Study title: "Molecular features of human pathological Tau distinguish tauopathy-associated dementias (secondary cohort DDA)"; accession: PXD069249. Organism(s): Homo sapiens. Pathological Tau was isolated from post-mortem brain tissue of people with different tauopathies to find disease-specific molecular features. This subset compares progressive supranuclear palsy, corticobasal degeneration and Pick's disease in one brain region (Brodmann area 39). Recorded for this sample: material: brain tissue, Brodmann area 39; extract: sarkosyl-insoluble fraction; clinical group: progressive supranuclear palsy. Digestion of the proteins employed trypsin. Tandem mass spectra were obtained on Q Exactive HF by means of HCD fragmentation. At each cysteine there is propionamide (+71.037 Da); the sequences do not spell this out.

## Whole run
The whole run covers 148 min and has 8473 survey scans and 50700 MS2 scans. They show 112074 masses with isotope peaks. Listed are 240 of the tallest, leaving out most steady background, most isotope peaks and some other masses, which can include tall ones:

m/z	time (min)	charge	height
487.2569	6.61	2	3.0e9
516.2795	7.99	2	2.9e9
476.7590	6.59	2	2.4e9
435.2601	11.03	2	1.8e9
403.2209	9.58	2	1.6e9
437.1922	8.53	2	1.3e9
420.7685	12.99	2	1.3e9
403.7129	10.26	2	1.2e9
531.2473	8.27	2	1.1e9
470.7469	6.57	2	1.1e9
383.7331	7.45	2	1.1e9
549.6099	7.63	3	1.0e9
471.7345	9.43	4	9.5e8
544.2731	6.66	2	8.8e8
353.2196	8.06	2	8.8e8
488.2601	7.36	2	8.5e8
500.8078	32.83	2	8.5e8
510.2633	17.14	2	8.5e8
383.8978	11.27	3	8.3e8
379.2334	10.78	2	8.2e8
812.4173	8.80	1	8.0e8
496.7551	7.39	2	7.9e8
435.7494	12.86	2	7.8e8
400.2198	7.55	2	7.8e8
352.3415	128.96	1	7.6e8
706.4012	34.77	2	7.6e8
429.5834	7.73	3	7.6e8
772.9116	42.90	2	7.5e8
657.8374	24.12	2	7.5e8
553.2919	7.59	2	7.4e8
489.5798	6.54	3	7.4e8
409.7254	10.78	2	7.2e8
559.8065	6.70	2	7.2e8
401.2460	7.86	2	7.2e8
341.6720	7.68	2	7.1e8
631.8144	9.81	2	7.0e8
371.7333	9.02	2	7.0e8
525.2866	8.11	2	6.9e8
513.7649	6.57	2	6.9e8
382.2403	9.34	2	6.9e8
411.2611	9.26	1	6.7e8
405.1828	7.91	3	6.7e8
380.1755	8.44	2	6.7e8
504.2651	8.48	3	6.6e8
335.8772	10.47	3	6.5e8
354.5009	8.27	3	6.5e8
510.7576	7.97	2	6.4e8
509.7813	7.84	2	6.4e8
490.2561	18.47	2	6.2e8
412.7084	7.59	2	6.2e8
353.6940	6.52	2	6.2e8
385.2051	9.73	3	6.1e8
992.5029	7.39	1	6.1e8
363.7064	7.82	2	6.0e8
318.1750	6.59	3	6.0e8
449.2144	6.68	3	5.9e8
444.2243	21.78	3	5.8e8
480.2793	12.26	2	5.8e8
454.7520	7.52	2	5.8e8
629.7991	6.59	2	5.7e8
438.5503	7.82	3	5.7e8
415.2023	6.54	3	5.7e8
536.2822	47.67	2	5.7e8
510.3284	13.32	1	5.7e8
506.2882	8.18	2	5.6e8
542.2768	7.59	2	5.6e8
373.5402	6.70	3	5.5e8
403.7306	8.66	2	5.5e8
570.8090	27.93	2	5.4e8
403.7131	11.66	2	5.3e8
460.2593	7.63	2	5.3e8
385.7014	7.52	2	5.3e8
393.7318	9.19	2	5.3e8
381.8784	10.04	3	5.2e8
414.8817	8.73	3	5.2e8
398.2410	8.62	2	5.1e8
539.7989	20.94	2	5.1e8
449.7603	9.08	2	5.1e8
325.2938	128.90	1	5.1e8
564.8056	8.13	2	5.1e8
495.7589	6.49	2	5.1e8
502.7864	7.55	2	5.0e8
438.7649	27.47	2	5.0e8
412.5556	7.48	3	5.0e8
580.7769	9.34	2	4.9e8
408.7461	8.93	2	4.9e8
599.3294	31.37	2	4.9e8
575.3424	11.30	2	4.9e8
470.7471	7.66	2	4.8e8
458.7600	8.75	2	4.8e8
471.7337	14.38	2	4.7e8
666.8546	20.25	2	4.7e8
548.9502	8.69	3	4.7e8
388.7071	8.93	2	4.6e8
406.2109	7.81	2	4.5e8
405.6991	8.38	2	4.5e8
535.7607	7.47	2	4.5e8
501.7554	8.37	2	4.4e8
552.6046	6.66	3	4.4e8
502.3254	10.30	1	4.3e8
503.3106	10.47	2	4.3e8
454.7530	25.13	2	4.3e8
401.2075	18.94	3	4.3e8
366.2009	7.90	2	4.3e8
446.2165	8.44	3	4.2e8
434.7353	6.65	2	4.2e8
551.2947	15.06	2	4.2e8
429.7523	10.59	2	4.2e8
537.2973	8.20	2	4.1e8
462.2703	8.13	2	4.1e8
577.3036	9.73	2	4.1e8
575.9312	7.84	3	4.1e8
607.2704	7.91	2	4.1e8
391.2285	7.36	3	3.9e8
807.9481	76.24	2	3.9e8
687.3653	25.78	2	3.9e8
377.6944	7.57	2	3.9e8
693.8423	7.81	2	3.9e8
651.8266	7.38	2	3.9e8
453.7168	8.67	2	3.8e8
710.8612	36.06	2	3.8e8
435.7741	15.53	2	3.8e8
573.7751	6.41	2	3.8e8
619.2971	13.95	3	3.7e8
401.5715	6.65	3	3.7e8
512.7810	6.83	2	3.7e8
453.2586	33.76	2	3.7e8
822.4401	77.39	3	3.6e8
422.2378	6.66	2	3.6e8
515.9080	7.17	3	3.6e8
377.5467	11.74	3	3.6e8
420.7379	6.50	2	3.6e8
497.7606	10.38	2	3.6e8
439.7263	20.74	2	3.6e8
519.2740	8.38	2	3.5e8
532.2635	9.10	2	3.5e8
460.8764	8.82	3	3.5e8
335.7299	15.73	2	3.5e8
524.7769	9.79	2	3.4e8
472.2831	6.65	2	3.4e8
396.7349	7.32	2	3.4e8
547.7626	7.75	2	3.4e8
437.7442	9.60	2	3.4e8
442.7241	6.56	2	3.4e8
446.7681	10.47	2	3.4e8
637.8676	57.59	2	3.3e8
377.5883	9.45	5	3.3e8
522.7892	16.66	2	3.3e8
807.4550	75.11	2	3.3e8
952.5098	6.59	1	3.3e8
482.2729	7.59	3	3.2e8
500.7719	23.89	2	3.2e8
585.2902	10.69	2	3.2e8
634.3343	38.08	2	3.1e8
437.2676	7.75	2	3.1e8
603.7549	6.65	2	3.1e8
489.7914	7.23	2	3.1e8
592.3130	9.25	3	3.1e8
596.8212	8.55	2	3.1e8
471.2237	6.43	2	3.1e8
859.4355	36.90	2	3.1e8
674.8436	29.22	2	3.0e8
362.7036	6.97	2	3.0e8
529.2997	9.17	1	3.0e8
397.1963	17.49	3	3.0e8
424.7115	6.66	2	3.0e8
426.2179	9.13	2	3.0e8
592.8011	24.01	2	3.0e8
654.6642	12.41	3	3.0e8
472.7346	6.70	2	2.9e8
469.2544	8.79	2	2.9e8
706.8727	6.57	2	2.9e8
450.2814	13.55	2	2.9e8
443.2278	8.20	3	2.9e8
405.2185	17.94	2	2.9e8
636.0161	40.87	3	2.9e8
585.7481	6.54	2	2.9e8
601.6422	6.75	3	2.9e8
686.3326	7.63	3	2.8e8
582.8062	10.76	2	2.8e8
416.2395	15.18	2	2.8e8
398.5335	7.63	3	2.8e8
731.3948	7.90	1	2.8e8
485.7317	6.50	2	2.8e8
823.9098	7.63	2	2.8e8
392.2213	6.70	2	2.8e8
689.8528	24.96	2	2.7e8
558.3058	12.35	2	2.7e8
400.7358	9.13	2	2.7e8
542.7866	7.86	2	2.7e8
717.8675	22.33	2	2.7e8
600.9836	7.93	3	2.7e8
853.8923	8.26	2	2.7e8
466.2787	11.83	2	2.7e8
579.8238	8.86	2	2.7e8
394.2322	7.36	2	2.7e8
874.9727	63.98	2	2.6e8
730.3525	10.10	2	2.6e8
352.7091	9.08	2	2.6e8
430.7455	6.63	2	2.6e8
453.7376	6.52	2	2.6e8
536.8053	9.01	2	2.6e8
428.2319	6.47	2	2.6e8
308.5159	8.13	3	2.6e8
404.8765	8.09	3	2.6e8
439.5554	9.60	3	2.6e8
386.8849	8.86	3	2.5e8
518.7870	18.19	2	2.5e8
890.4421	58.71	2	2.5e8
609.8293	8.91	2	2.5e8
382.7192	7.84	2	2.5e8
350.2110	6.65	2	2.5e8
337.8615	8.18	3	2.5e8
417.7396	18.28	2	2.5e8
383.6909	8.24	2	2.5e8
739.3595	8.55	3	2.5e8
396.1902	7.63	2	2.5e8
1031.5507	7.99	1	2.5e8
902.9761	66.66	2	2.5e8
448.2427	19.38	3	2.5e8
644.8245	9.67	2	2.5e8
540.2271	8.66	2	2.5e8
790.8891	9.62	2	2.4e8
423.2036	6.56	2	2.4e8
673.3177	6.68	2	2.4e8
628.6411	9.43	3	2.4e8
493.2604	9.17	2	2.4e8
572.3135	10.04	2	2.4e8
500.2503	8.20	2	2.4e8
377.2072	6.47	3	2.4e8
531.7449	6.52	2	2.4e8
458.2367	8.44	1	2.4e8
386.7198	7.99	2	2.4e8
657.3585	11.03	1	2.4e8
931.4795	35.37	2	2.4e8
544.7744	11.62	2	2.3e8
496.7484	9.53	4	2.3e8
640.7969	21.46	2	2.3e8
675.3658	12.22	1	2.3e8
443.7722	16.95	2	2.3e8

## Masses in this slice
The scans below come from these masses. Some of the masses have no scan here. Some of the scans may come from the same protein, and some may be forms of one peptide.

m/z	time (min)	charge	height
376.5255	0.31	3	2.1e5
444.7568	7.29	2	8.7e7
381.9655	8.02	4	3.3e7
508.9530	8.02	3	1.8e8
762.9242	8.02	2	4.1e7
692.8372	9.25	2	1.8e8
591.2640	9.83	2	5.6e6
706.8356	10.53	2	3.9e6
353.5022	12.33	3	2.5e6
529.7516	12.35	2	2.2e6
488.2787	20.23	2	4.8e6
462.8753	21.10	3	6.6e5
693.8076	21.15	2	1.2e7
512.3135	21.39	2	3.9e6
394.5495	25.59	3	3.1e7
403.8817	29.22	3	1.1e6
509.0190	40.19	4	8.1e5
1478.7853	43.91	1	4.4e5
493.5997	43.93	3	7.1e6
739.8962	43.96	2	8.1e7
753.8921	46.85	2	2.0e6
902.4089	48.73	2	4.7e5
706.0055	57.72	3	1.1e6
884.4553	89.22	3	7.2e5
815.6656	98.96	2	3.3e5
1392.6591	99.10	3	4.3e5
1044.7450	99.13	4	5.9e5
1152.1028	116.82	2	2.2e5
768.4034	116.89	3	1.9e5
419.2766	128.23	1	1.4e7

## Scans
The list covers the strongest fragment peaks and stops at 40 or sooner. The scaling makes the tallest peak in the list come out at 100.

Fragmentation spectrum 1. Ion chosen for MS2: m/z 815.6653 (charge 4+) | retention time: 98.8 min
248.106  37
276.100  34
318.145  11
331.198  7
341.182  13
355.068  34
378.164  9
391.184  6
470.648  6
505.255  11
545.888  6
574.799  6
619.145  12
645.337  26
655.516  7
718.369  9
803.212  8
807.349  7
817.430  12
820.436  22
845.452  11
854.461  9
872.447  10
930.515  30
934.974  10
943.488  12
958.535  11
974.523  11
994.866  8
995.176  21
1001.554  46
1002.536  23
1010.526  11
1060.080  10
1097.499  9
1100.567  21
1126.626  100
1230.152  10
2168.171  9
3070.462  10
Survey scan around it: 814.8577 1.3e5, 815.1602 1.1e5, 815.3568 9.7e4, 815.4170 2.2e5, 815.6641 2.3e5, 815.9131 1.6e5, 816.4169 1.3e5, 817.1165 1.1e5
Annotated peaks: 645.337 -> y5, 845.452 -> y7, 958.535 -> y8, 1126.626 -> y10, 974.523 -> y17++, 276.100 -> b2, 248.106 -> a2, 341.182 -> internal PDK, 378.164 -> internal FET
Assignment: TCFETFPDKVAIQLNDTHPALSIPELMR as its M+2 isotope
Conf.: 0.35
Alternatives: TCFETFPDKVAIQLN[Deamidated]DTHPALSIPELMR as its M+1 isotope 0.20; TCFETFPDKVAIQ[Deamidated]LNDTHPALSIPELMR as its M+1 isotope 0.05

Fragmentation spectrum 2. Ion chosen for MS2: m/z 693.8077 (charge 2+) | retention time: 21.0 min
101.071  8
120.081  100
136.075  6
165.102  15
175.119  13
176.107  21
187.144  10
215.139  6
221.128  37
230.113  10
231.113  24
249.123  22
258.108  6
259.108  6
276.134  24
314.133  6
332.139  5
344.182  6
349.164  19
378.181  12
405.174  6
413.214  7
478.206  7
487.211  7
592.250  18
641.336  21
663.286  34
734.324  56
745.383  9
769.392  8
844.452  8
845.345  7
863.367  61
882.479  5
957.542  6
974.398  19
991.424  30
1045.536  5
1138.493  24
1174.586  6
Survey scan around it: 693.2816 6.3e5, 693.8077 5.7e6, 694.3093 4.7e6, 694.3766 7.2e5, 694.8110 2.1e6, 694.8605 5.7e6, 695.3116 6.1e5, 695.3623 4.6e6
Annotated peaks: 175.119 -> y1, 349.164 -> y2, 478.206 -> y3, 592.250 -> y4, 663.286 -> y5, 734.324 -> y6, 863.367 -> y7, 991.424 -> y8, 1138.493 -> y9, 249.123 -> b2, 332.139 -> y2-NH3, 974.398 -> y8-NH3, 487.211 -> y8-H2O++, 231.113 -> b2-H2O, 378.181 -> b3-H2O, 221.128 -> a2, 230.113 -> internal QE-CO, 258.108 -> internal QE, 276.134 -> internal FQ, 405.174 -> internal FQE, 101.071 -> imm Q, 120.081 -> imm F
Assignment: FTFQEAANECR
Conf.: 0.99

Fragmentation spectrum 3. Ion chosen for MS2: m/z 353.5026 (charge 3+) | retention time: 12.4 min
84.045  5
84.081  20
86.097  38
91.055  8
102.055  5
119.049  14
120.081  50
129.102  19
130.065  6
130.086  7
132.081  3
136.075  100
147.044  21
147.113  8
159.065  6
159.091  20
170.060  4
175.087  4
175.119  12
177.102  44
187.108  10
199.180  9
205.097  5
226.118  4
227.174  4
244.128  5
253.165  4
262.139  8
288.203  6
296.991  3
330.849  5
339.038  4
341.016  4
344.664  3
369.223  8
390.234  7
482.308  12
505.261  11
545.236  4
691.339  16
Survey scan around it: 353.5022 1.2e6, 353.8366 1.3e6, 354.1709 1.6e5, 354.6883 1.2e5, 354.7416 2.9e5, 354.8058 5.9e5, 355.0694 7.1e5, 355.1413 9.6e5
Annotated peaks: 147.113 -> y1, 262.139 -> y2, 390.234 -> y3, 505.261 -> y4, 691.339 -> y5, 129.102 -> y1-H2O, 130.086 -> y1-NH3, 244.128 -> y2-H2O, 187.108 -> y3-NH3++, 177.102 -> internal GF-CO, 205.097 -> internal GF, 545.236 -> internal WDKD, 84.081 -> imm K-NH3, 120.081 -> imm F, 136.075 -> imm Y, 159.091 -> imm W
Assignment: YGFWDKDK
Conf.: 0.99

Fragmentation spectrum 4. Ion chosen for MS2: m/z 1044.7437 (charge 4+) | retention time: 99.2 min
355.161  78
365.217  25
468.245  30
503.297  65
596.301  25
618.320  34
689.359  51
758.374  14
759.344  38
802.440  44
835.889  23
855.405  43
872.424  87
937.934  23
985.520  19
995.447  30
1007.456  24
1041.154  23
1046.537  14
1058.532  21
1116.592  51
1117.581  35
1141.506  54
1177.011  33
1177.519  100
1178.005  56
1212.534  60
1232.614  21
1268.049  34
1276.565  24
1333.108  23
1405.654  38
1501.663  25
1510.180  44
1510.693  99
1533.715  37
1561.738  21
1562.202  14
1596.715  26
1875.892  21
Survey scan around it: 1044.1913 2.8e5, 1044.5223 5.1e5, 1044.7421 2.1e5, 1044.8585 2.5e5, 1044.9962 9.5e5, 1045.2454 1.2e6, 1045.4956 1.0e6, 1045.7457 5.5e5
Annotated peaks: 503.297 -> y4, 618.320 -> y5, 689.359 -> y6, 802.440 -> y7, 1116.592 -> y10, 1405.654 -> y12, 1533.715 -> y13, 835.889 -> y14++, 937.934 -> y16++, 995.447 -> y17++, 1141.506 -> y19++, 1177.011 -> y20++, 1212.534 -> y21++, 1276.565 -> y22++, 1333.108 -> y23++, 1510.180 -> y26++, 759.344 -> b7, 872.424 -> b8, 985.520 -> b9, 1268.049 -> y22-NH3++, 1501.663 -> y26-NH3++, 855.405 -> b8-NH3, 355.161 -> internal PEQ, 468.245 -> internal PEQL, 596.301 -> internal PEQLQ, 1510.693 -> y26++ isotope
Assignment: ACLQNSAIIATPEQLQAAYEDGFHQCDAGWLADQTVR
Conf.: 0.99

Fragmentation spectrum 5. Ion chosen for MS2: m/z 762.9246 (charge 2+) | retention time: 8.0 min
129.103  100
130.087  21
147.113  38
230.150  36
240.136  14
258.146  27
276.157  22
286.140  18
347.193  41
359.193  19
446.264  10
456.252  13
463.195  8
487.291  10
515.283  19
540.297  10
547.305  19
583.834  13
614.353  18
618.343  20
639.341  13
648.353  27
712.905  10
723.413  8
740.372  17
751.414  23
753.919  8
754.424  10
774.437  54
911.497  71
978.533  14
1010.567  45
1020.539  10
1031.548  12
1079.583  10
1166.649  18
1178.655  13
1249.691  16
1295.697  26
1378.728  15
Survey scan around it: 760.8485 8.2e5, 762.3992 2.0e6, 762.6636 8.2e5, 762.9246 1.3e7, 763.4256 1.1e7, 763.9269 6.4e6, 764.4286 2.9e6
Annotated peaks: 147.113 -> y1, 276.157 -> y2, 347.193 -> y3, 446.264 -> y4, 547.305 -> y5, 618.343 -> y6, 774.437 -> y8, 911.497 -> y9, 456.252 -> y9++, 1010.567 -> y10, 1166.649 -> y12, 583.834 -> y12++, 1295.697 -> y13, 648.353 -> y13++, 230.150 -> b2, 359.193 -> b3, 515.283 -> b5, 614.353 -> b6, 751.414 -> b7, 978.533 -> b10, 1079.583 -> b11, 540.297 -> b11++, 1178.655 -> b12, 1249.691 -> b13, 1378.728 -> b14, 129.103 -> y1-H2O, 130.087 -> y1-NH3, 258.146 -> y2-H2O, 639.341 -> y13-H2O++, 487.291 -> a5, 723.413 -> a7, 753.919 -> p-H2O++, 286.140 -> internal EGV, 754.424 -> p-H2O++ isotope
Assignment: TKEGVVHGVATVAEK
Conf.: 0.99

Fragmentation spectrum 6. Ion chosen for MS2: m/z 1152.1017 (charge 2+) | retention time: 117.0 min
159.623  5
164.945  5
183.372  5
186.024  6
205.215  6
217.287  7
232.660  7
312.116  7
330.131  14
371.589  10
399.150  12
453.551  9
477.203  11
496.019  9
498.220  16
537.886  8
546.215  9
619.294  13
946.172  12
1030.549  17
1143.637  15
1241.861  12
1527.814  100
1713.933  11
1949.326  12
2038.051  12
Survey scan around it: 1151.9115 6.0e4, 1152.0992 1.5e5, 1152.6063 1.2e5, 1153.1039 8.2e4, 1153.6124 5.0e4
Annotated peaks: 1030.549 -> y10, 1143.637 -> y11, 1527.814 -> y14, 1713.933 -> y16, 330.131 -> b3, 477.203 -> b4, 312.116 -> b3-H2O
Assignment: DDVFLSVPCILGQNGISDLVK
Conf.: 0.90

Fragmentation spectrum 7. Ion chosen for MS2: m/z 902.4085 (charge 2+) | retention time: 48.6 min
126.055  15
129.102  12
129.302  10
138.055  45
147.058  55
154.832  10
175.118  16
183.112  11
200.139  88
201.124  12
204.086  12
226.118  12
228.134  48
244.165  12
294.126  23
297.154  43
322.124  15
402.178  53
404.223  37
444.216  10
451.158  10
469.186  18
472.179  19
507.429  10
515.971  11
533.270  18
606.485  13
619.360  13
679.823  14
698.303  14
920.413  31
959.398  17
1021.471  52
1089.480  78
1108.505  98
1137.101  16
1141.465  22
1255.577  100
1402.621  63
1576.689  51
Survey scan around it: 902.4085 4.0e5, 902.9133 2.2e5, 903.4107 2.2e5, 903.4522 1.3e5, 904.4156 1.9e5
Annotated peaks: 175.118 -> y1, 404.223 -> y4, 533.270 -> y5, 920.413 -> y8, 1021.471 -> y9, 1108.505 -> y10, 1255.577 -> y11, 1402.621 -> y12, 1576.689 -> y13, 228.134 -> b2, 402.178 -> b3, 200.139 -> a2, 294.126 -> internal CF-CO, 322.124 -> internal CF, 469.186 -> internal CFF
Assignment: NICFFSTNCVEGTAR
Conf.: 0.99

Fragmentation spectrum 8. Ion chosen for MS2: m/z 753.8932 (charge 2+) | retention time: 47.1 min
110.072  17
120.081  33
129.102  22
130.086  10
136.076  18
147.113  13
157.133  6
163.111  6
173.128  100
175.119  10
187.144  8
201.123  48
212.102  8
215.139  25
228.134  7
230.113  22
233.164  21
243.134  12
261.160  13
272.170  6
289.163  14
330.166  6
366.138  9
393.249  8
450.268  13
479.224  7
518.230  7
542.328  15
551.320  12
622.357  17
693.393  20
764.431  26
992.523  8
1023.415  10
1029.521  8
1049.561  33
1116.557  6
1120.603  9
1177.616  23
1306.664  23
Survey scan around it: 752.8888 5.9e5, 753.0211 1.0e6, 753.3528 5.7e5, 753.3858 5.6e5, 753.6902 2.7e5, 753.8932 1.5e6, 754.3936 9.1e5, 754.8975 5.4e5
Annotated peaks: 147.113 -> y1, 393.249 -> y3, 450.268 -> y4, 551.320 -> y5, 622.357 -> y6, 693.393 -> y7, 764.431 -> y8, 1049.561 -> y11, 1120.603 -> y12, 1177.616 -> y13, 1306.664 -> y14, 201.123 -> b2, 330.166 -> b3, 129.102 -> y1-H2O, 130.086 -> y1-NH3, 173.128 -> a2, 212.102 -> internal ATG-H2O, 230.113 -> internal ATG, 120.081 -> imm F
Assignment: TVEGAGS[Formyl]IAAATGFVK
Conf.: 0.85

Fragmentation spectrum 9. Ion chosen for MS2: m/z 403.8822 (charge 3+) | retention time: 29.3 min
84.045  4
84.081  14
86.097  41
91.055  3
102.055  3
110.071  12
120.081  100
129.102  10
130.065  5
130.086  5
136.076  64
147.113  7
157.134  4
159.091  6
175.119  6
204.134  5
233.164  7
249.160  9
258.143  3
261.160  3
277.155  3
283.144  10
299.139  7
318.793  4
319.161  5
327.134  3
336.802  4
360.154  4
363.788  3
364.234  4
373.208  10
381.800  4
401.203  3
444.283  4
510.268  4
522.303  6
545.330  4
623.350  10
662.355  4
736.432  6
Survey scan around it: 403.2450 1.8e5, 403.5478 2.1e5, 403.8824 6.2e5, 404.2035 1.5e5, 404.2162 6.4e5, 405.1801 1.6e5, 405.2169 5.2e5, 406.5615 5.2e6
Annotated peaks: 147.113 -> y1, 373.208 -> y3, 510.268 -> y4, 623.350 -> y5, 736.432 -> y6, 129.102 -> y1-H2O, 130.086 -> y1-NH3, 258.143 -> y2-H2O, 283.144 -> a2, 249.160 -> internal YL-CO, 277.155 -> internal YL, 299.139 -> internal YY-CO, 327.134 -> internal YY, 364.234 -> internal LIH, 84.081 -> imm K-NH3, 86.097 -> imm L/I, 110.071 -> imm H, 120.081 -> imm F, 136.076 -> imm Y
Assignment: FYYLIHPT[Formyl]K
Conf.: 0.75

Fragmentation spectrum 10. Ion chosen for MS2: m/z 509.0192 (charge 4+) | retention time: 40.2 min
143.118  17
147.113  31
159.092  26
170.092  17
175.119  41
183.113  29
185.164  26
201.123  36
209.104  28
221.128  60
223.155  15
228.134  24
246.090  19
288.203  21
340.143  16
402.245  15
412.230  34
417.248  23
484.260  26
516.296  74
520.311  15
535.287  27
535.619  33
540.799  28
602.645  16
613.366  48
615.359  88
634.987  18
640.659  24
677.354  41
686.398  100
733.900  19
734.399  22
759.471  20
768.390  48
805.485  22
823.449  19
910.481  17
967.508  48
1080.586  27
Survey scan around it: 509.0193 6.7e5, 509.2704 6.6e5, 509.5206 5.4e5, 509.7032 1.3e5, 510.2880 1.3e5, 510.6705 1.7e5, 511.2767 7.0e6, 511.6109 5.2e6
Annotated peaks: 175.119 -> y1, 402.245 -> y4, 516.296 -> y5, 615.359 -> y6, 686.398 -> y7, 823.449 -> y8, 412.230 -> y8++, 910.481 -> y9, 967.508 -> y10, 484.260 -> y10++, 1080.586 -> y11, 540.799 -> y11++, 677.354 -> y13++, 733.900 -> y14++, 535.287 -> y15+++, 602.645 -> y17+++, 640.659 -> y18+++, 228.134 -> b2, 209.104 -> internal AH, 246.090 -> internal NM, 340.143 -> internal MAH, 535.619 -> y15+++ isotope, 734.399 -> y14++ isotope
Assignment: INMAHLCVIGSHAVNGVAR
Conf.: 0.99

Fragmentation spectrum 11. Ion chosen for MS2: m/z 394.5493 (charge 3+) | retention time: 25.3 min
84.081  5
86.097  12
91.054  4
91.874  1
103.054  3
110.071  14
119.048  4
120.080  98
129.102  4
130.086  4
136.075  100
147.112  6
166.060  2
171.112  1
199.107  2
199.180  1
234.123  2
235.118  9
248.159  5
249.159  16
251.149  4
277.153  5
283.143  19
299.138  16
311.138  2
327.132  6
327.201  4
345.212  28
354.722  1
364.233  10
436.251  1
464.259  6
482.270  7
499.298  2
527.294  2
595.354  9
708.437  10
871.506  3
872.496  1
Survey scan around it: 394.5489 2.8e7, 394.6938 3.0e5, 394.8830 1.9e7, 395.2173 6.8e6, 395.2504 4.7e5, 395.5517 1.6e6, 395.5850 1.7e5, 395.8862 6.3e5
Annotated peaks: 147.112 -> y1, 248.159 -> y2, 345.212 -> y3, 482.270 -> y4, 595.354 -> y5, 708.437 -> y6, 354.722 -> y6++, 871.506 -> y7, 436.251 -> y7++, 311.138 -> b2, 129.102 -> y1-H2O, 130.086 -> y1-NH3, 327.201 -> y3-H2O, 464.259 -> y4-H2O, 283.143 -> a2, 171.112 -> internal PT-CO, 199.107 -> internal PT, 235.118 -> internal HP, 249.159 -> internal YL-CO, 251.149 -> internal IH, 277.153 -> internal YL, 299.138 -> internal YY-CO, 327.132 -> internal YY, 364.233 -> internal LIH, 527.294 -> internal YLIH, 84.081 -> imm K-NH3, 86.097 -> imm L/I, 110.071 -> imm H, 120.080 -> imm F, 136.075 -> imm Y
Assignment: FYYLIHPTK
Conf.: 0.99

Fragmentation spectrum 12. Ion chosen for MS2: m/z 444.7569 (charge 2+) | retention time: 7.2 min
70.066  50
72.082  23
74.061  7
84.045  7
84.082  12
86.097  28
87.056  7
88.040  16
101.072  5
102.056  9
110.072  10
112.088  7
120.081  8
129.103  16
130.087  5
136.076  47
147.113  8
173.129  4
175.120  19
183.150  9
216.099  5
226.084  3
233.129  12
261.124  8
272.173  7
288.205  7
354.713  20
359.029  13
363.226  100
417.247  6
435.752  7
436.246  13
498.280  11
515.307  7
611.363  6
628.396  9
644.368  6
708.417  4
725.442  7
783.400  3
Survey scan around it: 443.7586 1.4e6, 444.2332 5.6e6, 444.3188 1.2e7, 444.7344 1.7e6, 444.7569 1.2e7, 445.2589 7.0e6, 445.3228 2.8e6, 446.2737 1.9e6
Annotated peaks: 175.120 -> y1, 272.173 -> y2, 515.307 -> y4, 628.396 -> y5, 725.442 -> y6, 363.226 -> y6++, 261.124 -> b2, 498.280 -> y4-NH3, 611.363 -> y5-NH3, 708.417 -> y6-NH3, 354.713 -> y6-NH3++, 233.129 -> a2, 435.752 -> p-H2O++, 436.246 -> p-NH3++, 70.066 -> imm P, 86.097 -> imm L/I, 112.088 -> imm R-NH3, 136.076 -> imm Y
Assignment: YPISRPR
Conf.: 0.99

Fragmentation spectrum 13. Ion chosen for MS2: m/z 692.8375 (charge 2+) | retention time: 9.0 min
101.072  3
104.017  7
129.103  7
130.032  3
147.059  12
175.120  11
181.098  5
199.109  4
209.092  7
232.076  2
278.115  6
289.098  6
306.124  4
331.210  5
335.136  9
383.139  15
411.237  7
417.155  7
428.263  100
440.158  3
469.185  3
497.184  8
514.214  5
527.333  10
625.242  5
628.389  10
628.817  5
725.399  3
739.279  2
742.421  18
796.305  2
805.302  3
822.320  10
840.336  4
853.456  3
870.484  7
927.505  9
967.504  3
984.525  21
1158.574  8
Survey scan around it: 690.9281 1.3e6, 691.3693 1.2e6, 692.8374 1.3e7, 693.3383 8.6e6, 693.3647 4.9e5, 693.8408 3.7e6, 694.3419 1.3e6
Annotated peaks: 175.120 -> y1, 331.210 -> y3, 428.263 -> y4, 527.333 -> y5, 742.421 -> y7, 870.484 -> y8, 927.505 -> y9, 984.525 -> y10, 1158.574 -> y11, 411.237 -> y4-NH3, 725.399 -> y7-NH3, 853.456 -> y8-NH3, 967.504 -> y10-NH3, 209.092 -> b2-H2O, 383.139 -> b3-H2O, 440.158 -> b4-H2O, 497.184 -> b5-H2O, 625.242 -> b6-H2O, 739.279 -> b7-H2O, 840.336 -> b8-H2O, 199.109 -> a2, 232.076 -> internal CG, 289.098 -> internal CGG, 417.155 -> internal CGGQ, 514.214 -> internal PCGGQ, 101.072 -> imm Q
Assignment: EPCGGQNTVPGVR
Conf.: 0.99

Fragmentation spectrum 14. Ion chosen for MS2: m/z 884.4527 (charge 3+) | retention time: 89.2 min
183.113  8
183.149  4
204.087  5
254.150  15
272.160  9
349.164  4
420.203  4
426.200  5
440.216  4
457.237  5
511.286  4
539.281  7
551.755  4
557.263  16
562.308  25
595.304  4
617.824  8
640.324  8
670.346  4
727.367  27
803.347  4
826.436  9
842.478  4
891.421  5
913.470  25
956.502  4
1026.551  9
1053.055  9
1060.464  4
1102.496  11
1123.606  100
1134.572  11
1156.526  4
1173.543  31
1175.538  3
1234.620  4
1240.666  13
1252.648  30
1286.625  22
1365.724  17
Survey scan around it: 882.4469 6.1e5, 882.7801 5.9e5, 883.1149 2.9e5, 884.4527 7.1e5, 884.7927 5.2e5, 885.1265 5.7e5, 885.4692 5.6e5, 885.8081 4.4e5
Annotated peaks: 349.164 -> y2, 420.203 -> y3, 557.263 -> y4, 670.346 -> y5, 727.367 -> y6, 826.436 -> y7, 913.470 -> y8, 457.237 -> y8++, 1026.551 -> y9, 1123.606 -> y10, 562.308 -> y10++, 1252.648 -> y11, 1365.724 -> y12, 440.216 -> b4, 539.281 -> b5, 640.324 -> b6, 1102.496 -> b10, 1173.543 -> b11, 1286.625 -> b12, 617.824 -> y11-H2O++, 1156.526 -> b11-NH3, 183.149 -> a2, 511.286 -> a5, 426.200 -> internal PDNV
Assignment: LPDNVTFEEGALIEPLSVGIHACR
Conf.: 0.99

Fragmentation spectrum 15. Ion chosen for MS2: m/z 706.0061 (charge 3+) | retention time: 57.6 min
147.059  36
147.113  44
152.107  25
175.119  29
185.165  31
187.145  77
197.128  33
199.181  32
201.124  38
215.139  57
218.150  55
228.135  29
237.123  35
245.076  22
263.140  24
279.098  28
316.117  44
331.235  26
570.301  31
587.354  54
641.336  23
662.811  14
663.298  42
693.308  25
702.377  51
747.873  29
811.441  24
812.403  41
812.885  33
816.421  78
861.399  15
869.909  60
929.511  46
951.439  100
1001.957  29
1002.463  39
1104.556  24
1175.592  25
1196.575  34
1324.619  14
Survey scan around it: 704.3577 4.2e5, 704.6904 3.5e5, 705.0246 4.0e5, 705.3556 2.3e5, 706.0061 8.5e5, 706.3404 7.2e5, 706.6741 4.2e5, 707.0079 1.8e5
Annotated peaks: -
Assignment: none found

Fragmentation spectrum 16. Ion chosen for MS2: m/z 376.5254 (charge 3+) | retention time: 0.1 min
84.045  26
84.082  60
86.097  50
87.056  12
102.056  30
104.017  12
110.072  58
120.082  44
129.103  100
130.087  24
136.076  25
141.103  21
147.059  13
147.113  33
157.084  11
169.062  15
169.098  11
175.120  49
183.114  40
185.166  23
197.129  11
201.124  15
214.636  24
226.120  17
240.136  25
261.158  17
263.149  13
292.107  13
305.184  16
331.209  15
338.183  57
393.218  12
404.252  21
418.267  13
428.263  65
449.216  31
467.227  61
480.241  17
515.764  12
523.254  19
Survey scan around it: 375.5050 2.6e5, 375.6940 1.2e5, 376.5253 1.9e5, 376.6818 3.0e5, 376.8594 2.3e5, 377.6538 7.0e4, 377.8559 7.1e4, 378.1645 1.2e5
Annotated peaks: 175.120 -> y1, 331.209 -> y3, 428.263 -> y4, 214.636 -> y4++, 393.218 -> y8++, 480.241 -> y9++, 515.764 -> y10++, 169.098 -> b2, 141.103 -> a2, 84.082 -> imm K-NH3
Assignment: PACGGDKPGVR
Conf.: 0.99

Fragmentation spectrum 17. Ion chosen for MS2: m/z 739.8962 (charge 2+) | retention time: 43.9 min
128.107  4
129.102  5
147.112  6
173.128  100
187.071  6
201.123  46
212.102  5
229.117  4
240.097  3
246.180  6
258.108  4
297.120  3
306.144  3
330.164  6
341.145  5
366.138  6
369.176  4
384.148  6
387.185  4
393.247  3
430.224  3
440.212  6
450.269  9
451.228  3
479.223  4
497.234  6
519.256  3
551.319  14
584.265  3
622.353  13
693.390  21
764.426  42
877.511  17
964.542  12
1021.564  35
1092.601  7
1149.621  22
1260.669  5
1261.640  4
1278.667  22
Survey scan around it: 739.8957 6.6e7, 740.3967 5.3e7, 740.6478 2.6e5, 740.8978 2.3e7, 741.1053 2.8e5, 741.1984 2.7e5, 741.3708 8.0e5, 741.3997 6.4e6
Relative to scan 8, the neutral mass is about 27.99 Da lighter. Shared peaks include scan 8's b3, y1, y3, y4, y5, y6, y7 and y8. Shifted by that mass: scan 8's y11 to 1021.564, y12 to 1092.601, y13 to 1149.621, y14 to 1278.667.
Annotated peaks: 147.112 -> y1, 246.180 -> y2, 393.247 -> y3, 450.269 -> y4, 551.319 -> y5, 622.353 -> y6, 693.390 -> y7, 764.426 -> y8, 877.511 -> y9, 964.542 -> y10, 1021.564 -> y11, 1092.601 -> y12, 1149.621 -> y13, 1278.667 -> y14, 201.123 -> b2, 330.164 -> b3, 387.185 -> b4, 129.102 -> y1-H2O, 1261.640 -> y14-NH3, 369.176 -> b4-H2O, 440.212 -> b5-H2O, 497.234 -> b6-H2O, 584.265 -> b7-H2O, 173.128 -> a2, 187.071 -> internal EG, 229.117 -> internal VE, 240.097 -> internal EGA-H2O, 258.108 -> internal EGA, 306.144 -> internal TGF
Assignment: TVEGAGSIAAATGFVK
Conf.: 0.99

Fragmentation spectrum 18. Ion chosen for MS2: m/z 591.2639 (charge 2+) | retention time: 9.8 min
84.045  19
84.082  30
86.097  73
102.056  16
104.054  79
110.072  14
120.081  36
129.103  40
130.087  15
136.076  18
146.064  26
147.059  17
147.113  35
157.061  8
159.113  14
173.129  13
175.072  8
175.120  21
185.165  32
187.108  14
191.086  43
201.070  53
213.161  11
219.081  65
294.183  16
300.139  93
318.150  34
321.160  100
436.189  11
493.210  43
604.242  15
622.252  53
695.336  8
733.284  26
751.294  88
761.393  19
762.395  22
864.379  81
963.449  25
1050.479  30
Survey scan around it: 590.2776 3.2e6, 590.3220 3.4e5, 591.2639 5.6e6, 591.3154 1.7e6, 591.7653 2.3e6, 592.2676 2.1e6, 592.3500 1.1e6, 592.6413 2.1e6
Annotated peaks: 147.113 -> y1, 321.160 -> y2, 436.189 -> y3, 493.210 -> y4, 622.252 -> y5, 751.294 -> y6, 864.379 -> y7, 963.449 -> y8, 1050.479 -> y9, 219.081 -> b2, 318.150 -> b3, 129.103 -> y1-H2O, 130.087 -> y1-NH3, 604.242 -> y5-H2O, 733.284 -> y6-H2O, 201.070 -> b2-H2O, 300.139 -> b3-H2O, 191.086 -> a2, 159.113 -> internal SV-CO, 185.165 -> internal VI-CO, 187.108 -> internal SV, 213.161 -> internal VI, 84.045 -> imm E-H2O, 84.082 -> imm K-NH3, 86.097 -> imm L/I, 102.056 -> imm E, 104.054 -> imm M
Assignment: MSVIEEGDCK
Conf.: 0.99

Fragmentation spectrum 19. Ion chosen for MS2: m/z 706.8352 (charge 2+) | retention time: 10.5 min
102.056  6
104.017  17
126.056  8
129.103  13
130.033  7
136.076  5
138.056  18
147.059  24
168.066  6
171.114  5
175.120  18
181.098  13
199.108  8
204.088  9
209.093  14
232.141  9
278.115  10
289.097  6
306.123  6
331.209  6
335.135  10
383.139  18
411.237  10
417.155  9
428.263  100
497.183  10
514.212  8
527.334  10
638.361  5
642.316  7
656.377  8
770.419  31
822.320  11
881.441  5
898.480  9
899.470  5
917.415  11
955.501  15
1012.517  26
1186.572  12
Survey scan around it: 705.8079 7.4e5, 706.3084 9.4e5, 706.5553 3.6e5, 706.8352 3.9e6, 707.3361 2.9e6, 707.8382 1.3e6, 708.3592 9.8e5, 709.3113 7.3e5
Relative to scan 13, the neutral mass is about 28.00 Da heavier. Shared peaks include that scan's y1, y3, y4 and y5. Moved by the same mass: that scan's y7 to 770.419, y8 to 898.480, y9 to 955.501, y10 to 1012.517, y11 to 1186.572.
Annotated peaks: 175.120 -> y1, 331.209 -> y3, 428.263 -> y4, 527.334 -> y5, 656.377 -> y6, 770.419 -> y7, 898.480 -> y8, 955.501 -> y9, 1012.517 -> y10, 1186.572 -> y11, 642.316 -> y12++, 411.237 -> y4-NH3, 638.361 -> y6-H2O, 881.441 -> y8-NH3, 209.093 -> b2-H2O, 383.139 -> b3-H2O, 497.183 -> b5-H2O, 102.056 -> a1, 199.108 -> a2, 289.097 -> internal CGG, 417.155 -> internal CGGQ, 514.212 -> internal PCGGQ
Assignment: EPCGGQNT[Formyl]VPGVR
Conf.: 0.90

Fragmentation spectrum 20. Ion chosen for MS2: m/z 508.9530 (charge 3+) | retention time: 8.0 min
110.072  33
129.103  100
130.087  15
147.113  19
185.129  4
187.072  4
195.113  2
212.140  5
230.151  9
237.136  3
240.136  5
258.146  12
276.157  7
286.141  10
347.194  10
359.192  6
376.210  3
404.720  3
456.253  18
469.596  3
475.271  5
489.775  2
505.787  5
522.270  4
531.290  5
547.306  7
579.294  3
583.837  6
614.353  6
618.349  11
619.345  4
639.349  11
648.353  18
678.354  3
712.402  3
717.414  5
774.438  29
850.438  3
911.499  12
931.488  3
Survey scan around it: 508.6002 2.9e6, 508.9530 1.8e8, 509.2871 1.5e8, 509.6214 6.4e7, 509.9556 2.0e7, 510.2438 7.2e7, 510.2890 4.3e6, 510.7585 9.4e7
The same neutral mass as scan 5, at another charge and at about the same time. Recurring here: scan 5's y3, y5, y6, y8, y9, y9++, y12++ and y13++.
Annotated peaks: 147.113 -> y1, 276.157 -> y2, 347.194 -> y3, 547.306 -> y5, 618.349 -> y6, 717.414 -> y7, 774.438 -> y8, 911.499 -> y9, 456.253 -> y9++, 505.787 -> y10++, 583.837 -> y12++, 648.353 -> y13++, 712.402 -> y14++, 475.271 -> y14+++, 230.151 -> b2, 359.192 -> b3, 258.146 -> b5++, 614.353 -> b6, 376.210 -> b7++, 404.720 -> b8++, 489.775 -> b10++, 129.103 -> y1-H2O, 130.087 -> y1-NH3, 639.349 -> y13-H2O++, 212.140 -> b2-H2O, 531.290 -> b11-H2O++, 187.072 -> internal EG, 237.136 -> internal VH, 286.141 -> internal EGV, 110.072 -> imm H
Assignment: TKEGVVHGVATVAEK
Conf.: 0.99

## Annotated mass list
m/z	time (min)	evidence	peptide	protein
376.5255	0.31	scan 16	PACGGDKPGVR	ACAN
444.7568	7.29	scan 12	YPISRPR	HAPLN1
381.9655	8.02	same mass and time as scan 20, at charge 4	TKEGVVHGVATVAEK	SNCA
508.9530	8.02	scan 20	TKEGVVHGVATVAEK	SNCA
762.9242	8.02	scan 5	TKEGVVHGVATVAEK	SNCA
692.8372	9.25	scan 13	EPCGGQNTVPGVR	HAPLN1
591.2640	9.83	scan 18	MSVIEEGDCK	PYGB
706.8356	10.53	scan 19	EPCGGQNT[Formyl]VPGVR	HAPLN1
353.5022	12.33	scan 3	YGFWDKDK	HAPLN1
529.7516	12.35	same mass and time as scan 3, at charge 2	YGFWDKDK	HAPLN1
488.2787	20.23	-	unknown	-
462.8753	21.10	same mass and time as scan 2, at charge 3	FTFQEAANECR	ACAN
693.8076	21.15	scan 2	FTFQEAANECR	ACAN
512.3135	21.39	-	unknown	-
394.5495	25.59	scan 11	FYYLIHPTK	HAPLN1
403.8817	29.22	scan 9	FYYLIHPT[Formyl]K (uncertain)	HAPLN1, if the peptide is right
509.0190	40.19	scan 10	INMAHLCVIGSHAVNGVAR	PYGB
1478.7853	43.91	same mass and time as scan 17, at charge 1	TVEGAGSIAAATGFVK	SNCA
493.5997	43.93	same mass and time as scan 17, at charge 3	TVEGAGSIAAATGFVK	SNCA
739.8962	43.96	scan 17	TVEGAGSIAAATGFVK	SNCA
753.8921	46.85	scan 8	TVEGAGS[Formyl]IAAATGFVK	SNCA
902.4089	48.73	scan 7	NICFFSTNCVEGTAR	ATP1A2 (or a close relative)
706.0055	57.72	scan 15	unknown	-
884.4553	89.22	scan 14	LPDNVTFEEGALIEPLSVGIHACR	SORD
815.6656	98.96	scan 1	TCFETFPDKVAIQLNDTHPALSIPELMR as its M+2 isotope (only a guess)	PYGB, if the peptide is right
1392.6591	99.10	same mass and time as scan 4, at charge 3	ACLQNSAIIATPEQLQAAYEDGFHQCDAGWLADQTVR	ACAN
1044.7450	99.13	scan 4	ACLQNSAIIATPEQLQAAYEDGFHQCDAGWLADQTVR	ACAN
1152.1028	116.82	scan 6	DDVFLSVPCILGQNGISDLVK	LDHA
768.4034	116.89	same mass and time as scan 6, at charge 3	DDVFLSVPCILGQNGISDLVK	LDHA
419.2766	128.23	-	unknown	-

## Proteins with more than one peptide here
- Scans 2, 4 and 16: 3 peptides of Aggrecan core protein (ACAN, P16112). These scans cover residues 174-210, 264-274 and 641-651 of its 2530 residues.
- Scans 3, 11, 12, 13 and 19: 4 peptides of Hyaluronan and proteoglycan link protein 1 (HAPLN1, P10915). These scans cover residues 224-236, 238-245, 261-269 and 316-322 of its 354 residues. Scan 9 may belong here too.
- Scans 5, 8, 17 and 20: 2 peptides of Alpha-synuclein (SNCA, P37840). These scans cover residues 44-58 and 81-96 of its 140 residues.
- Scans 10 and 18: 2 peptides of Glycogen phosphorylase, brain form (PYGB, P11216). These scans cover residues 429-438 and 440-458 of its 843 residues. Scan 1 may belong here too.